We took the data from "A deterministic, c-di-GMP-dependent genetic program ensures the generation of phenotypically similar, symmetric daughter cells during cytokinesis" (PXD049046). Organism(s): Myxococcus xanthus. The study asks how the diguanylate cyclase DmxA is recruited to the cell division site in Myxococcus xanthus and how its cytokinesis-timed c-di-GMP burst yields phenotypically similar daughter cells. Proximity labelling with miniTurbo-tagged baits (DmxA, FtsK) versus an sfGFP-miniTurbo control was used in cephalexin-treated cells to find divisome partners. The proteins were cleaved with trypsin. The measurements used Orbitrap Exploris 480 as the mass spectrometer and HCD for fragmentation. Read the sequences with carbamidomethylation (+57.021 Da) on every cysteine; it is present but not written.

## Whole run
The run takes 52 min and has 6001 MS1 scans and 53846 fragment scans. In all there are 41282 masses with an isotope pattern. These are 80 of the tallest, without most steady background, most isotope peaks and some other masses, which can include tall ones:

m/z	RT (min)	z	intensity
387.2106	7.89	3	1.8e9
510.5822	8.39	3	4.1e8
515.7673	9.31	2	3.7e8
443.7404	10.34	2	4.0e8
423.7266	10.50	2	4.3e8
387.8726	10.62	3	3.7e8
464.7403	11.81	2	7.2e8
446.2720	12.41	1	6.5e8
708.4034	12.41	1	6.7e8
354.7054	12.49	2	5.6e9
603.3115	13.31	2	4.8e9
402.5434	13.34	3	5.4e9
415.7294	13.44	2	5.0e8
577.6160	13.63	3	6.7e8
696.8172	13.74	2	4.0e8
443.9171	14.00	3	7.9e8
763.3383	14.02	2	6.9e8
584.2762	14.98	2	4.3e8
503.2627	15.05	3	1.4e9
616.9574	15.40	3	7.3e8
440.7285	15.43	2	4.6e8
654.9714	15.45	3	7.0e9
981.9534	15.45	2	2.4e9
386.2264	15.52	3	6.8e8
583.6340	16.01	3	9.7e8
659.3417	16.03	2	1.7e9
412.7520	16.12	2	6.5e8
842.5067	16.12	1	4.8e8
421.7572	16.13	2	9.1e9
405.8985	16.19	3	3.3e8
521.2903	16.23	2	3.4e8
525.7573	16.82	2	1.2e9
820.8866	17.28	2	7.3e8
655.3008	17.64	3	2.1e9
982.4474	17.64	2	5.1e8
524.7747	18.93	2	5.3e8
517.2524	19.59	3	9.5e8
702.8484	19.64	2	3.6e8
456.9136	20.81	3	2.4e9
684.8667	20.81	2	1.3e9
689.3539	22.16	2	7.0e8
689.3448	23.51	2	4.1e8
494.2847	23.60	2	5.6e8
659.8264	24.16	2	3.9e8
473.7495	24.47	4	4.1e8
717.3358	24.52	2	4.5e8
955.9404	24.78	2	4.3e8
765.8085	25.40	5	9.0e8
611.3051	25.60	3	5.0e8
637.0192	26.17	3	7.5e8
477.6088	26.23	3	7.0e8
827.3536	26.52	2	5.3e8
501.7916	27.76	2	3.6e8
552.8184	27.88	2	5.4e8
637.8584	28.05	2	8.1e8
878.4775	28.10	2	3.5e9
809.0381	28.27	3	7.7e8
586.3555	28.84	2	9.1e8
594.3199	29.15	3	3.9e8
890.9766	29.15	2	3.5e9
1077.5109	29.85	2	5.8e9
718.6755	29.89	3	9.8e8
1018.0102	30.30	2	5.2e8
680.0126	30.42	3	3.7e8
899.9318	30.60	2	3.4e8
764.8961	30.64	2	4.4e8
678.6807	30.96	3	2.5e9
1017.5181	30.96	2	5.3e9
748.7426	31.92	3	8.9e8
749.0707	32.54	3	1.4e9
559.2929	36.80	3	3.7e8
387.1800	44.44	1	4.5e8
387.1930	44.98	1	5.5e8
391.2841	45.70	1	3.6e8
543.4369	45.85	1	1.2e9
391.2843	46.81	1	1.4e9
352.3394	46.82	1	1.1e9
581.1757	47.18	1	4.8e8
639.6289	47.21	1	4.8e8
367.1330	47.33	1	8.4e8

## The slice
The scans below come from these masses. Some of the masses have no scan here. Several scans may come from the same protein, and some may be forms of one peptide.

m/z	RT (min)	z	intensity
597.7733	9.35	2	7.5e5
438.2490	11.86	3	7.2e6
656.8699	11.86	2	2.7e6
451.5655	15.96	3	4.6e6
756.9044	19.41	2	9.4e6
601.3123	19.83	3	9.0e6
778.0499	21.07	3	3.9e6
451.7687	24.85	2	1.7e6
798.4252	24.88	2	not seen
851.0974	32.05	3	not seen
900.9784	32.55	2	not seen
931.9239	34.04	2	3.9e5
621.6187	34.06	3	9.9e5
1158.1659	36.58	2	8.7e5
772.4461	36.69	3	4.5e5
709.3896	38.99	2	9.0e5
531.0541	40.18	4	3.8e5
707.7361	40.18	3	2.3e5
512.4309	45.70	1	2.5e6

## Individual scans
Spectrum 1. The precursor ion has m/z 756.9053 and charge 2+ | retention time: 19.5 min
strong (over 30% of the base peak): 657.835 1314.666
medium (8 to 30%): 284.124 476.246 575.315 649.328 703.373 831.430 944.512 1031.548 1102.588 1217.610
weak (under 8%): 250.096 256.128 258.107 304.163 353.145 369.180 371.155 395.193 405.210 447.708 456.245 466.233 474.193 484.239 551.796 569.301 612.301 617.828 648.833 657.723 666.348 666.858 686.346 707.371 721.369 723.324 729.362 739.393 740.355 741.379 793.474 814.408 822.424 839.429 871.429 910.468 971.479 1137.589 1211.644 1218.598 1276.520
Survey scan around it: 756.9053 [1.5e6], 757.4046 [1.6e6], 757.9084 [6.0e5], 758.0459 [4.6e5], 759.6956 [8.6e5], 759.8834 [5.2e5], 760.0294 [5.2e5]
Proposed peptides: {"VVPDASLQQVATER": 0.99}
Matched peaks: 657.835: y12^2+ | 1314.666: y12 | 831.430: y7 | 1031.548: y9 | 703.373: y6 | 1102.588: y10 | 284.124: int(PDA) | 649.328: y12-17^2+ | 476.246: y4 | 1217.610: y11 | 944.512: y8 | 575.315: y5 | 371.155: int(PDAS) | 405.210: y3 | 648.833: y12-18^2+ | 707.371: y13^2+ | 612.301: int(PDASLQ) | 484.239: int(PDASL) | 814.408: y7-17 | 304.163: y2 | 551.796: y10^2+ | 686.346: y6-17

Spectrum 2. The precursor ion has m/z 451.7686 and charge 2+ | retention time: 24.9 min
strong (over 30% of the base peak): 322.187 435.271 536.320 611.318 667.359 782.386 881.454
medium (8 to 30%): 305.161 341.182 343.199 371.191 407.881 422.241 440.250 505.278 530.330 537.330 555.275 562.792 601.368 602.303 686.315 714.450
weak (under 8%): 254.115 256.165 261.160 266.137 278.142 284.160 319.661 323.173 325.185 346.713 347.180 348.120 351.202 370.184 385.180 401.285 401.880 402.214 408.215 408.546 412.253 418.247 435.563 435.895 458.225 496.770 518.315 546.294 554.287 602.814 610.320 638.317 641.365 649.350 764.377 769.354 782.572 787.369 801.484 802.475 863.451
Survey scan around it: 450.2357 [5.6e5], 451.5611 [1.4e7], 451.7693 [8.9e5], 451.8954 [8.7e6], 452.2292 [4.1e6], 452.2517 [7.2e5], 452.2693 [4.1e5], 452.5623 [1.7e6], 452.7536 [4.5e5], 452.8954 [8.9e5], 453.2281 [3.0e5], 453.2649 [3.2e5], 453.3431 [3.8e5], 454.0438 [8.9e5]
Proposed peptides: {"TSLAELIR": 0.90}
Matched peaks: 601.368: y5 | 714.450: y6 | 530.330: y4 | 801.484: y7 | 284.160: b3-18 | 401.285: y3
Probable co-eluting peptide: MPDKVDMTIFR [z=3] - 322.187: y2 | 435.271: y3 | 536.320: y4 | 667.359: y5 | 686.315: b6 | 782.386: y6 | 881.454: y7

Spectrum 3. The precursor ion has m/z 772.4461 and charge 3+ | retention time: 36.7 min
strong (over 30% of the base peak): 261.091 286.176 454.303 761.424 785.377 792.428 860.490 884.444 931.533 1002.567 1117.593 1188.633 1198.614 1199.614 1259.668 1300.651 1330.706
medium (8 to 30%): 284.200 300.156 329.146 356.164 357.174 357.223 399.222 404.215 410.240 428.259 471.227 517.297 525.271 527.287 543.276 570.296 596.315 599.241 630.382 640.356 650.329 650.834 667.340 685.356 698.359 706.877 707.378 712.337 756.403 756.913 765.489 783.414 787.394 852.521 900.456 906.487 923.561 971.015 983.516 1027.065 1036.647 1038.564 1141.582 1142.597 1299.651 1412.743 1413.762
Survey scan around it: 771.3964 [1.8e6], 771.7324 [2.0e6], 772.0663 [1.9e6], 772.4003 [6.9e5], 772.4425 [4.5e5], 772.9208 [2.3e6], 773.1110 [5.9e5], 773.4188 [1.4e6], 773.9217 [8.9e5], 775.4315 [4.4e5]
Proposed peptides: {"LQPSLPTADTALALASPLTPPLK": 0.60, "other": 0.40}
Matched peaks: 454.303: y4 | 852.521: y8 | 765.489: y7 | 923.561: y9 | 1036.647: y10
Probable co-eluting peptide: TLAAADAAVMLIDAAK [z=2] - 286.176: b3 | 404.215: y4 | 517.297: y5 | 543.276: b6 | 630.382: y6 | 685.356: b8 | 761.424: y7 | 860.490: y8 | 931.533: y9 | 1002.567: y10 | 1117.593: y11 | 1188.633: y12 | 1259.668: y13 | 1330.706: y14

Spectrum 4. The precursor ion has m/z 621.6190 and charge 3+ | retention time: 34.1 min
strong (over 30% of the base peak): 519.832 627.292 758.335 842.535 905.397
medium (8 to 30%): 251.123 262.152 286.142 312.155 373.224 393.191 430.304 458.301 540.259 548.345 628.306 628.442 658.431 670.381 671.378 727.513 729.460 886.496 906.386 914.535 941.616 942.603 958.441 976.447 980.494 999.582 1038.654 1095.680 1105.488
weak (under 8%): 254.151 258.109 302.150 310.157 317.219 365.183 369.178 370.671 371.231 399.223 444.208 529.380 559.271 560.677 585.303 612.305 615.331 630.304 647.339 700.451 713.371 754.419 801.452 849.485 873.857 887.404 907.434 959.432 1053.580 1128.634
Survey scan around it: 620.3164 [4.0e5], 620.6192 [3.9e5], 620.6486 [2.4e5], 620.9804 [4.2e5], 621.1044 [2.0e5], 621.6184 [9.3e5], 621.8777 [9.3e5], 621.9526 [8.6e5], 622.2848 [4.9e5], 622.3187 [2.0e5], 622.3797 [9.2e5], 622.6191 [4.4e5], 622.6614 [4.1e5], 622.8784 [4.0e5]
Proposed peptides: {"LQSTEAQEAFMSFMSR": 0.99}
Matched peaks: 758.335: y6 | 627.292: y5 | 905.397: y7 | 976.447: y8 | 540.259: y4 | 1105.488: y9 | 393.191: y3 | 262.152: y2 | 312.155: b3-17 | 958.441: b9 | 559.271: b5 | 887.404: b8 | 630.304: b6 | 370.671: y6-18^2+ | 612.305: b6-18
Probable co-eluting peptide: FGPVDVVVLAVK [z=2] - 302.150: b3 | 317.219: y3 | 430.304: y4 | 628.442: y6 | 842.535: y8 | 1038.654: y10 | 1095.680: y11

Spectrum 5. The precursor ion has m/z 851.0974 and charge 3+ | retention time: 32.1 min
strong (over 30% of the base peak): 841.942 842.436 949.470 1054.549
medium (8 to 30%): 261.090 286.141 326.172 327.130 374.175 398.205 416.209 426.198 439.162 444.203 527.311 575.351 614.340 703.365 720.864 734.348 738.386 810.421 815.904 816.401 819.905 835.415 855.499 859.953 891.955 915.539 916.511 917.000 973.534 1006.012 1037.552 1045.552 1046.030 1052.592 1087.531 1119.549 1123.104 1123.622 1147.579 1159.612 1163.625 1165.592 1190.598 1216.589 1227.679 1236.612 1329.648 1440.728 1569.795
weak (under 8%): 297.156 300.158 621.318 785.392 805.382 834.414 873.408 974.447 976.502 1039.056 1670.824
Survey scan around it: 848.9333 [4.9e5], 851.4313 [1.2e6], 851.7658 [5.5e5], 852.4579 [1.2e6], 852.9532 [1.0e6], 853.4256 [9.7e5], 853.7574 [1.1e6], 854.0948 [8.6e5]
Proposed peptides: {"GTVGEPIDLTQSDDAHSWVIAIAR": 0.90}
Matched peaks: 1054.549: y19^2+ | 949.470: y17^2+ | 1147.579: y21^2+ | 426.198: b5-18 | 915.539: y8 | 1046.030: y19-17^2+ | 891.955: y16^2+ | 835.415: y15^2+ | 1006.012: y18^2+ | 1440.728: y13 | 286.141: int(VGE) | 1123.622: y10 | 416.209: a5 | 1052.592: y9 | 326.172: int(PID) | 444.203: b5 | 720.864: y13^2+ | 1045.552: y19-18^2+ | 297.156: b4-18
Probable co-eluting peptide: MEIIELTGYTFEEK [z=2] - 261.090: b2 | 374.175: b3 | 974.447: y8 | 1087.531: y9 | 1329.648: y11

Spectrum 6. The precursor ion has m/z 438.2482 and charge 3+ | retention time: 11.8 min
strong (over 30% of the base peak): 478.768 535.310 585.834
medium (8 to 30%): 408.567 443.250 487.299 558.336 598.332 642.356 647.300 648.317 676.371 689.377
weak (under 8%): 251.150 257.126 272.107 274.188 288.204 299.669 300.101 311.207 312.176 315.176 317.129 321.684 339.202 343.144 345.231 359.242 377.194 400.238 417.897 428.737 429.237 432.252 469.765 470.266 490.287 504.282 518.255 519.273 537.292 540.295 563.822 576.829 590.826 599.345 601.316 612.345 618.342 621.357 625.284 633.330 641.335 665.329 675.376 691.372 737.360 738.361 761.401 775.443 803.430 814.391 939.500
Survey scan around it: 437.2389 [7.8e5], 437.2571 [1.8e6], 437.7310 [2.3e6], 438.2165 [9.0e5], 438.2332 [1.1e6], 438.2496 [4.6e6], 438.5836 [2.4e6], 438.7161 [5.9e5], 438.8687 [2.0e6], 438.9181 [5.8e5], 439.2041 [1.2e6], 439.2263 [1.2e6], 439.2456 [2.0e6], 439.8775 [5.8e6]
Proposed peptides: {"AATLASRPAEAVR": 0.99}
Matched peaks: 478.768: y9^2+ | 585.834: y11^2+ | 535.310: y10^2+ | 443.250: y8^2+ | 642.356: y6 | 621.357: y12^2+ | 274.188: y2 | 612.345: y12-18^2+ | 470.266: y9-18^2+ M+1 | 469.765: y9-18^2+ | 321.684: y6^2+ | 576.829: y11-18^2+ | 939.500: y9-17 | 315.176: int(ASR) | 339.202: b4-18
Probable co-eluting peptide: ANMAQAIR [z=2] - 288.204: y2 | 317.129: b3 | 359.242: y3 | 487.299: y4 | 558.336: y5 | 689.377: y6

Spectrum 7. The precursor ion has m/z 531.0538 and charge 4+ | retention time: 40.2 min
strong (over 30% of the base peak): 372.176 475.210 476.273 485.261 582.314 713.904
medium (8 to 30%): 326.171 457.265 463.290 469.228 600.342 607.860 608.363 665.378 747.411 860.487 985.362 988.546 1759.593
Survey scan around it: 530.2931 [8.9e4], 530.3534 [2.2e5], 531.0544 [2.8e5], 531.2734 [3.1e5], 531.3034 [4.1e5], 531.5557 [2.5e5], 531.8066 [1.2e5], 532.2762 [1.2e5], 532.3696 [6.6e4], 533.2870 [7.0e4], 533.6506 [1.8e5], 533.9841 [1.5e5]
Proposed peptides: {"IEEIPLPDLLQLFHTSKK": 0.99}
Matched peaks: 713.904: y12^2+ | 485.261: b4 | 476.273: y12^3+ | 372.176: b3 | 582.314: b5 | 469.228: int(EEIP) | 665.378: y11^2+ | 326.171: int(LPD) | 860.487: y7 | 747.411: y6 | 608.363: y10^2+ M+1 | 988.546: y8 | 463.290: y4 | 607.860: y10^2+ | 457.265: a4 | 600.342: y5

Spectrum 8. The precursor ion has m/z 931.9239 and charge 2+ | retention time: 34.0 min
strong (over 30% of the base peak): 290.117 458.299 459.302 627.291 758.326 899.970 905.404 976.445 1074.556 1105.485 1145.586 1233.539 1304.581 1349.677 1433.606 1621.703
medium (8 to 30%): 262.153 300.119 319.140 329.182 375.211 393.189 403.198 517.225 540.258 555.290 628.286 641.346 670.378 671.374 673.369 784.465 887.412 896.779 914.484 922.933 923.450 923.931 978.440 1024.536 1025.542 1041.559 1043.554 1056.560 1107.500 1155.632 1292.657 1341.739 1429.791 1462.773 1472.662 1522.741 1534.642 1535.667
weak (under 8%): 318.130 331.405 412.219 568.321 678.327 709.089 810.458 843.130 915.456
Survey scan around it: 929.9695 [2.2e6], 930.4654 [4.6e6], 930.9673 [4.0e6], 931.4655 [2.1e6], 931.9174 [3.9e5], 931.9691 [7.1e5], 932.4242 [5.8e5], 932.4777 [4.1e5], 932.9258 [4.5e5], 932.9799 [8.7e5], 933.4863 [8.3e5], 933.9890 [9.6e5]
Same neutral mass as scan 4, in a different charge state and at about the same time. Recurring here: scan 4's y2, y3, y4, y5, y6, y7, y8 and y9.
Proposed peptides: {"LQSTEAQEAFMSFMSR": 0.99}
Matched peaks: 1621.703: y14 | 1304.581: y11 | 1105.485: y9 | 976.445: y8 | 1233.539: y10 | 905.404: y7 | 758.326: y6 | 627.291: y5 | 1433.606: y12 | 1534.642: y13 | 329.182: b3 | 300.119: int(STE-18) | 540.258: y4 | 393.189: y3 | 262.153: y2 | 887.412: b8 | 922.933: prec-18^2+ | 318.130: int(STE) | 412.219: b4-18

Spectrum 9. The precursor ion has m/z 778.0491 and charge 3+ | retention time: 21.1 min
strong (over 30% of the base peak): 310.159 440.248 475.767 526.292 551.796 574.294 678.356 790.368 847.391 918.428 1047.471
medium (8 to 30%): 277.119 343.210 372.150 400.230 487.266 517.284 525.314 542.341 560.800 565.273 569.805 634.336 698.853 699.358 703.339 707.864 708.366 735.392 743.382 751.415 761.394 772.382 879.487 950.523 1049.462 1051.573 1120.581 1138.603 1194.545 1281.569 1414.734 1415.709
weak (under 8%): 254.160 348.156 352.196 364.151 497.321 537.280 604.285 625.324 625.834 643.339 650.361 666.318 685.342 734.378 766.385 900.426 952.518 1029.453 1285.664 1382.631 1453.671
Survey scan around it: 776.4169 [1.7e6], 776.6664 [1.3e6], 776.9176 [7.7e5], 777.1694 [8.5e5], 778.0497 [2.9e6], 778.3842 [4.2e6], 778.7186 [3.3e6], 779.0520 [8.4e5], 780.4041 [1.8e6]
Proposed peptides: {"RPSAIK(+226.08)ATSFEAGSESSGPAR": 0.90}
Matched peaks: 847.391: y9 | 918.428: y10 | 440.248: b6^2+ | 1047.471: y11 | 574.294: y6 | 475.767: b7^2+ | 526.292: b8^2+ | 790.368: y8 | 525.314: b5 | 703.339: y7 | 950.523: b7 | 879.487: b6 | 708.366: b11^2+ M+1 | 400.230: y4 | 560.800: b9-18^2+ | 707.864: b11^2+ | 1138.603: b9 | 1051.573: b8 | 1281.569: y13 | 1194.545: y12 | 517.284: b8-18^2+ | 634.336: b10-18^2+ | 487.266: y5 | 743.382: b12^2+ | 277.119: int(FE) | 699.358: b11-17^2+ | 772.382: prec-17^3+ | 1120.581: b9-18 | 1414.734: b11 | 698.853: b11-18^2+ | 343.210: y3 | 569.805: b9^2+ | 1382.631: y14 | 1029.453: y11-18 | 1285.664: b10 | 497.321: a5 | 364.151: int(SFE) | 900.426: y10-18 | 254.160: b2 | 734.378: b12-18^2+ | 643.339: b10^2+ | 1453.671: y15 | 348.156: int(FEA)

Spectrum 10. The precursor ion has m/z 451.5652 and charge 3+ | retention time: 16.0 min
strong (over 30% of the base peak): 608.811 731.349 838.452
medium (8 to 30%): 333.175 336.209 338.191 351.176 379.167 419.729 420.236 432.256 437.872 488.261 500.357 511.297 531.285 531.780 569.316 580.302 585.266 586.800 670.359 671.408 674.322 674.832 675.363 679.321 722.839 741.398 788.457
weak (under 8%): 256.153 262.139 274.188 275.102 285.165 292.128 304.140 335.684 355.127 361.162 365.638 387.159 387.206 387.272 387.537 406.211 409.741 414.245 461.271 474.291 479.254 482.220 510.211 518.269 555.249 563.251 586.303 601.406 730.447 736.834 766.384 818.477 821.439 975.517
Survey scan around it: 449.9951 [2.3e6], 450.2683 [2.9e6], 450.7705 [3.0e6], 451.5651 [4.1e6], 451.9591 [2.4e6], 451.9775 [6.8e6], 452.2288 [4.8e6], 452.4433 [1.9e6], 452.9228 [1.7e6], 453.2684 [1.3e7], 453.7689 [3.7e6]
Proposed peptides: {"YQGGEFPLKADK": 0.90}
Matched peaks: 671.408: y6 | 531.285: y10^2+ | 586.800: y11-17^2+ | 333.175: y3 | 336.209: y6^2+ | 262.139: y2 | 292.128: b2 | 818.477: y7 | 586.303: y11-18^2+ | 461.271: y4 | 409.741: y7^2+ | 275.102: b2-17
Probable co-eluting peptide: MVINMGPSHPATHGTVR [z=4] - 274.188: y2 | 432.256: y4 | 569.316: y5 | 670.359: y6 | 741.398: y7 | 838.452: y8 | 975.517: y9

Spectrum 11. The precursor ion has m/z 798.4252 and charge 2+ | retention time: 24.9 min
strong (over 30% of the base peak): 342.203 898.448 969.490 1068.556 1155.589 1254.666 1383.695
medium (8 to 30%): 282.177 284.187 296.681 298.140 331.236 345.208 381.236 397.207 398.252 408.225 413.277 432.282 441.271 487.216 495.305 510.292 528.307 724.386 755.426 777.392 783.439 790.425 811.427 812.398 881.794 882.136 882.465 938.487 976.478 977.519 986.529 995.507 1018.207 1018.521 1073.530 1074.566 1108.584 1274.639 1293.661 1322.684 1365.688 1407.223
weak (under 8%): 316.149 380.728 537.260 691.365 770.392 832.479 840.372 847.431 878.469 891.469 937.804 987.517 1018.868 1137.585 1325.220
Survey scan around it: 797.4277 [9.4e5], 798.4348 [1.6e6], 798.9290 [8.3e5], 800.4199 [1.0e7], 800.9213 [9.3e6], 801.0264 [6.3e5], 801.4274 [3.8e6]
Proposed peptides: {"LVEVSVASSYETLAK": 0.90}
Matched peaks: 1155.589: y11 | 969.490: y9 | 342.203: b3 | 898.448: y8 | 1068.556: y10 | 1383.695: y13 | 1254.666: y12 | 510.292: b5-18 | 811.427: y7 | 397.207: y7-18^2+ | 528.307: b5 | 298.140: int(EVS-18) | 724.386: y6 | 432.282: y4 | 441.271: b4 | 413.277: a4 | 331.236: y3 | 1365.688: y13-18 | 316.149: int(EVS) | 1137.585: y11-18

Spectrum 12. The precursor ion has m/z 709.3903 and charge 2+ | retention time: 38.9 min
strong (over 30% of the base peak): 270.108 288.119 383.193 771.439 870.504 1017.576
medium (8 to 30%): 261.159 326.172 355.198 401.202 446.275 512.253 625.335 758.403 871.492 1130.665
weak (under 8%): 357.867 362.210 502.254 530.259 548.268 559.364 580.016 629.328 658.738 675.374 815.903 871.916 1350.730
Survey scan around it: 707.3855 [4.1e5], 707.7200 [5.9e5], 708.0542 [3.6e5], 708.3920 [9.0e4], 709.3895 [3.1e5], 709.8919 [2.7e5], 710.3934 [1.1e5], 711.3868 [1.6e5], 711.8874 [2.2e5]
Proposed peptides: {"DATLFVPDLWLK": 0.99}
Matched peaks: 771.439: y6 | 1017.576: y8 | 270.108: b3-18 | 870.504: y7 | 288.119: b3 | 383.193: b4-18 | 512.253: int(PDLW) | 1130.665: y9 | 326.172: int(PDL) | 446.275: y3 | 401.202: b4 | 261.159: int(LF) | 625.335: int(PDLWL) | 559.364: y4 | 629.328: b6-18 | 530.259: b5-18 | 548.268: b5

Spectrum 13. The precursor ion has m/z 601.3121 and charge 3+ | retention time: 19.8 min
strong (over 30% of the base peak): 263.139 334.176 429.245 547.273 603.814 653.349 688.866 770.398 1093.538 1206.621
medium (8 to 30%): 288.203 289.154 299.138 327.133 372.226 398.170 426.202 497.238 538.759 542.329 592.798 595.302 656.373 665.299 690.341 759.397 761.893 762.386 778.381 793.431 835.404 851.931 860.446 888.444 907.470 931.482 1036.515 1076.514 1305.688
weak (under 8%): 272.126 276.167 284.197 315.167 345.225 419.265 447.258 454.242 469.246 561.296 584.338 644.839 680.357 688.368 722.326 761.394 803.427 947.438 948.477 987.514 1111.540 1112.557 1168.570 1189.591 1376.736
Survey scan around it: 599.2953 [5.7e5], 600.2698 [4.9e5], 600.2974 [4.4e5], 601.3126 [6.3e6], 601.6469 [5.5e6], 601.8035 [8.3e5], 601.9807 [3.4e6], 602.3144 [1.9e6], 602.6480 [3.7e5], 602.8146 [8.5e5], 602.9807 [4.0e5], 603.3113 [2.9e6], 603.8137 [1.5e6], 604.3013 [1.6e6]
Proposed peptides: {"VYYAVIGENHNLGPQK": 0.99}
Matched peaks: 770.398: y14^2+ | 1093.538: y10 | 263.139: b2 | 603.814: y11^2+ | 688.866: y13^2+ | 653.349: y12^2+ | 334.176: int(YAV) | 547.273: y10^2+ | 1206.621: y11 | 429.245: y4 | 398.170: int(YYA) | 299.138: int(YY-28) | 907.470: y8 | 372.226: y3 | 426.202: b3 | 327.133: int(YY) | 851.931: y15^2+ | 497.238: b4 | 656.373: y6 | 793.431: y7 | 1076.514: y10-17 | 542.329: y5 | 1036.515: y9 | 761.893: y14-17^2+ | 1305.688: y12 | 538.759: y10-17^2+ | 680.357: y13-17^2+ | 1189.591: y11-17 | 469.246: a4 | 454.242: y8^2+ | 447.258: int(YAVI) | 761.394: y14-18^2+ | 644.839: y12-17^2+ | 284.197: int(AVI) | 1376.736: y13

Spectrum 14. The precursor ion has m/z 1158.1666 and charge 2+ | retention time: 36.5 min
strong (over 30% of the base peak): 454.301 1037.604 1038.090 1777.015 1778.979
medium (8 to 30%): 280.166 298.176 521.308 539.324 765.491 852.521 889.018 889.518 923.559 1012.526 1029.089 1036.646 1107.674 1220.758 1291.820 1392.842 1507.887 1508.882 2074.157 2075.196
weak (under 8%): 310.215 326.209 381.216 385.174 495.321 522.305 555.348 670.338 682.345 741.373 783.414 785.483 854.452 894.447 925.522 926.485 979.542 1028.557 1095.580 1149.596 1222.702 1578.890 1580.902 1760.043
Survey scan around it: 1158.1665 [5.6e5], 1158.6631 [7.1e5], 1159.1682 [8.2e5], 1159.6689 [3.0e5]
Proposed peptides: {"LQPSLPTADTALALASPLTPPLK": 0.99}
Matched peaks: 1777.015: y18 | 454.301: y4 | 1037.604: y21^2+ | 280.166: int(PSL-18) | 1107.674: y11 | 765.491: y7 | 852.521: y8 | 923.559: y9 | 539.324: b5 | 298.176: int(PSL) | 1036.646: y10 | 1220.758: y12 | 889.518: y18^2+ M+1 | 1508.882: y15 M+1 | 1392.842: y14 | 1507.887: y15 | 521.308: b5-18 | 1291.820: y13 | 889.018: y18^2+ | 1029.089: y21-17^2+ | 2074.157: y21 | 385.174: int(PTAD) | 555.348: y5 | 1578.890: y16 | 1095.580: b11

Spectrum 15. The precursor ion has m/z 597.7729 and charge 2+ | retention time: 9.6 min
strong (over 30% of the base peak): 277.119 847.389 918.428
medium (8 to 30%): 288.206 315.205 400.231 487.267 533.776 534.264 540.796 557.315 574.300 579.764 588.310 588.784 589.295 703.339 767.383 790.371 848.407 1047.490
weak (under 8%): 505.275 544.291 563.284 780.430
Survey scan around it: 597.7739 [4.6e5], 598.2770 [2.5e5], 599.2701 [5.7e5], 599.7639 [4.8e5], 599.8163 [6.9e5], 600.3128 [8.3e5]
Compared with scan 9, the neutral mass is about 1137.59 Da lighter. Shared peaks include scan 9's y4, y5, y6, y7, y8, y9, y10 and y11.
Proposed peptides: {"FEAGSESSGPAR": 0.99}
Matched peaks: 918.428: y10 | 847.389: y9 | 277.119: b2 | 574.300: y6 | 703.339: y7 | 790.371: y8 | 400.231: y4 | 487.267: y5 | 1047.490: y11

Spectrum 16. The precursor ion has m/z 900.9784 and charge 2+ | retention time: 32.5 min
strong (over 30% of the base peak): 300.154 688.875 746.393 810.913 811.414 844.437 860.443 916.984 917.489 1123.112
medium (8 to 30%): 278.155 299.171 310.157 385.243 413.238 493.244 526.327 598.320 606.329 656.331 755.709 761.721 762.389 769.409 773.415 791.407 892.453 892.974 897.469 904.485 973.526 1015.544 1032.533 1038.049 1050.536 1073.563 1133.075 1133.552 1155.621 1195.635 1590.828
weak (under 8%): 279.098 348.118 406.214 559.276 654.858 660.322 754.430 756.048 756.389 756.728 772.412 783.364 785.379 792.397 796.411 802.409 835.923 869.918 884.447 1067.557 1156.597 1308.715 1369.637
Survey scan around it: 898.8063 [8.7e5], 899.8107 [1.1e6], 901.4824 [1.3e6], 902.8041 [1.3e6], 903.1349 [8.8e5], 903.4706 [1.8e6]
Proposed peptides: {"IPGFK(+226.08)QLGQLSQMK": 0.80, "other": 0.20}
Matched peaks: 844.437: y13^2+ | 791.407: y7 | 493.244: y4 | 904.485: y8 | 892.453: prec-17^2+ | 769.409: b5 | 1015.544: y9-17 | 606.329: y5 | 278.155: y2 | 1590.828: y12 | 598.320: b9^2+ | 897.469: b6 | 1050.536: b8-17 | 1195.635: b9 | 299.171: int(QLG) | 1308.715: b10 | 1067.557: b8 | 835.923: y13-17^2+ | 654.858: b10^2+ | 406.214: y3

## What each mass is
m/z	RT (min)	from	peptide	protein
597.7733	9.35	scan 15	FEAGSESSGPAR	nuoA
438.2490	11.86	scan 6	AATLASRPAEAVR	Enoyl-CoA hydratase/isomerase family protein (Q1CWF3)
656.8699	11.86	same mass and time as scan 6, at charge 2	AATLASRPAEAVR	Enoyl-CoA hydratase/isomerase family protein (Q1CWF3)
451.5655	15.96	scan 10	YQGGEFPLKADK	FHA domain protein (Q1DAT7)
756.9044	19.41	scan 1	VVPDASLQQVATER	Enoyl-CoA hydratase/isomerase family protein (Q1CWF3)
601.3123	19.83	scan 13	VYYAVIGENHNLGPQK	FHA domain protein (Q1DAT7)
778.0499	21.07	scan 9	RPSAIK(+226.08)ATSFEAGSESSGPAR	nuoA
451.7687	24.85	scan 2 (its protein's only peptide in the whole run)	TSLAELIR	Type II secretion system protein GspE N-terminal domain-containing protein (Q84FB9) (rests on one peptide)
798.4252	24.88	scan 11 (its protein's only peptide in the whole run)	LVEVSVASSYETLAK	Phosphonate ABC transporter substrate-binding protein (A0AAE6G4M1) (rests on one peptide)
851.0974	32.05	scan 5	GTVGEPIDLTQSDDAHSWVIAIAR	TIGR04551 family protein (Q1CZV5)
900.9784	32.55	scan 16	IPGFK(+226.08)QLGQLSQMK (uncertain)	ffh, if the peptide is right
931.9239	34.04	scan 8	LQSTEAQEAFMSFMSR	Enoyl-CoA hydratase/isomerase family protein (Q1CWF3)
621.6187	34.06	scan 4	LQSTEAQEAFMSFMSR	Enoyl-CoA hydratase/isomerase family protein (Q1CWF3)
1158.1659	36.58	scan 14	LQPSLPTADTALALASPLTPPLK	FHA domain protein (Q1DAT7)
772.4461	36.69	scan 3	LQPSLPTADTALALASPLTPPLK (uncertain)	FHA domain protein (Q1DAT7), if the peptide is right
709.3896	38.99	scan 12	DATLFVPDLWLK	TIGR04551 family protein (Q1CZV5)
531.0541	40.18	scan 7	IEEIPLPDLLQLFHTSKK	FHA domain protein (Q1DAT7)
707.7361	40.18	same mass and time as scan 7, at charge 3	IEEIPLPDLLQLFHTSKK	FHA domain protein (Q1DAT7)
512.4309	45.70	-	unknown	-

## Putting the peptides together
- Scans 1, 4, 6 and 8: 3 peptides of Enoyl-CoA hydratase/isomerase family protein (MXAN_7157, Q1CWF3). These scans cover residues 177-203 and 232-247 of its 250 residues.
- Scans 5 and 12: 2 peptides of TIGR04551 family protein (MXAN_5931, Q1CZV5). These scans cover residues 354-377 and 426-437 of its 671 residues.
- Scans 7, 10, 13 and 14: 4 peptides of FHA domain protein (MXAN_2001, Q1DAT7). These scans cover residues 16-27, 139-156, 178-193 and 241-263 of its 312 residues. Scan 3 may belong here too.
- Scans 9 and 15: 2 peptides of NADH-quinone oxidoreductase subunit A (nuoA, Q1D8S2). These scans cover residues 37-57 of its 123 residues.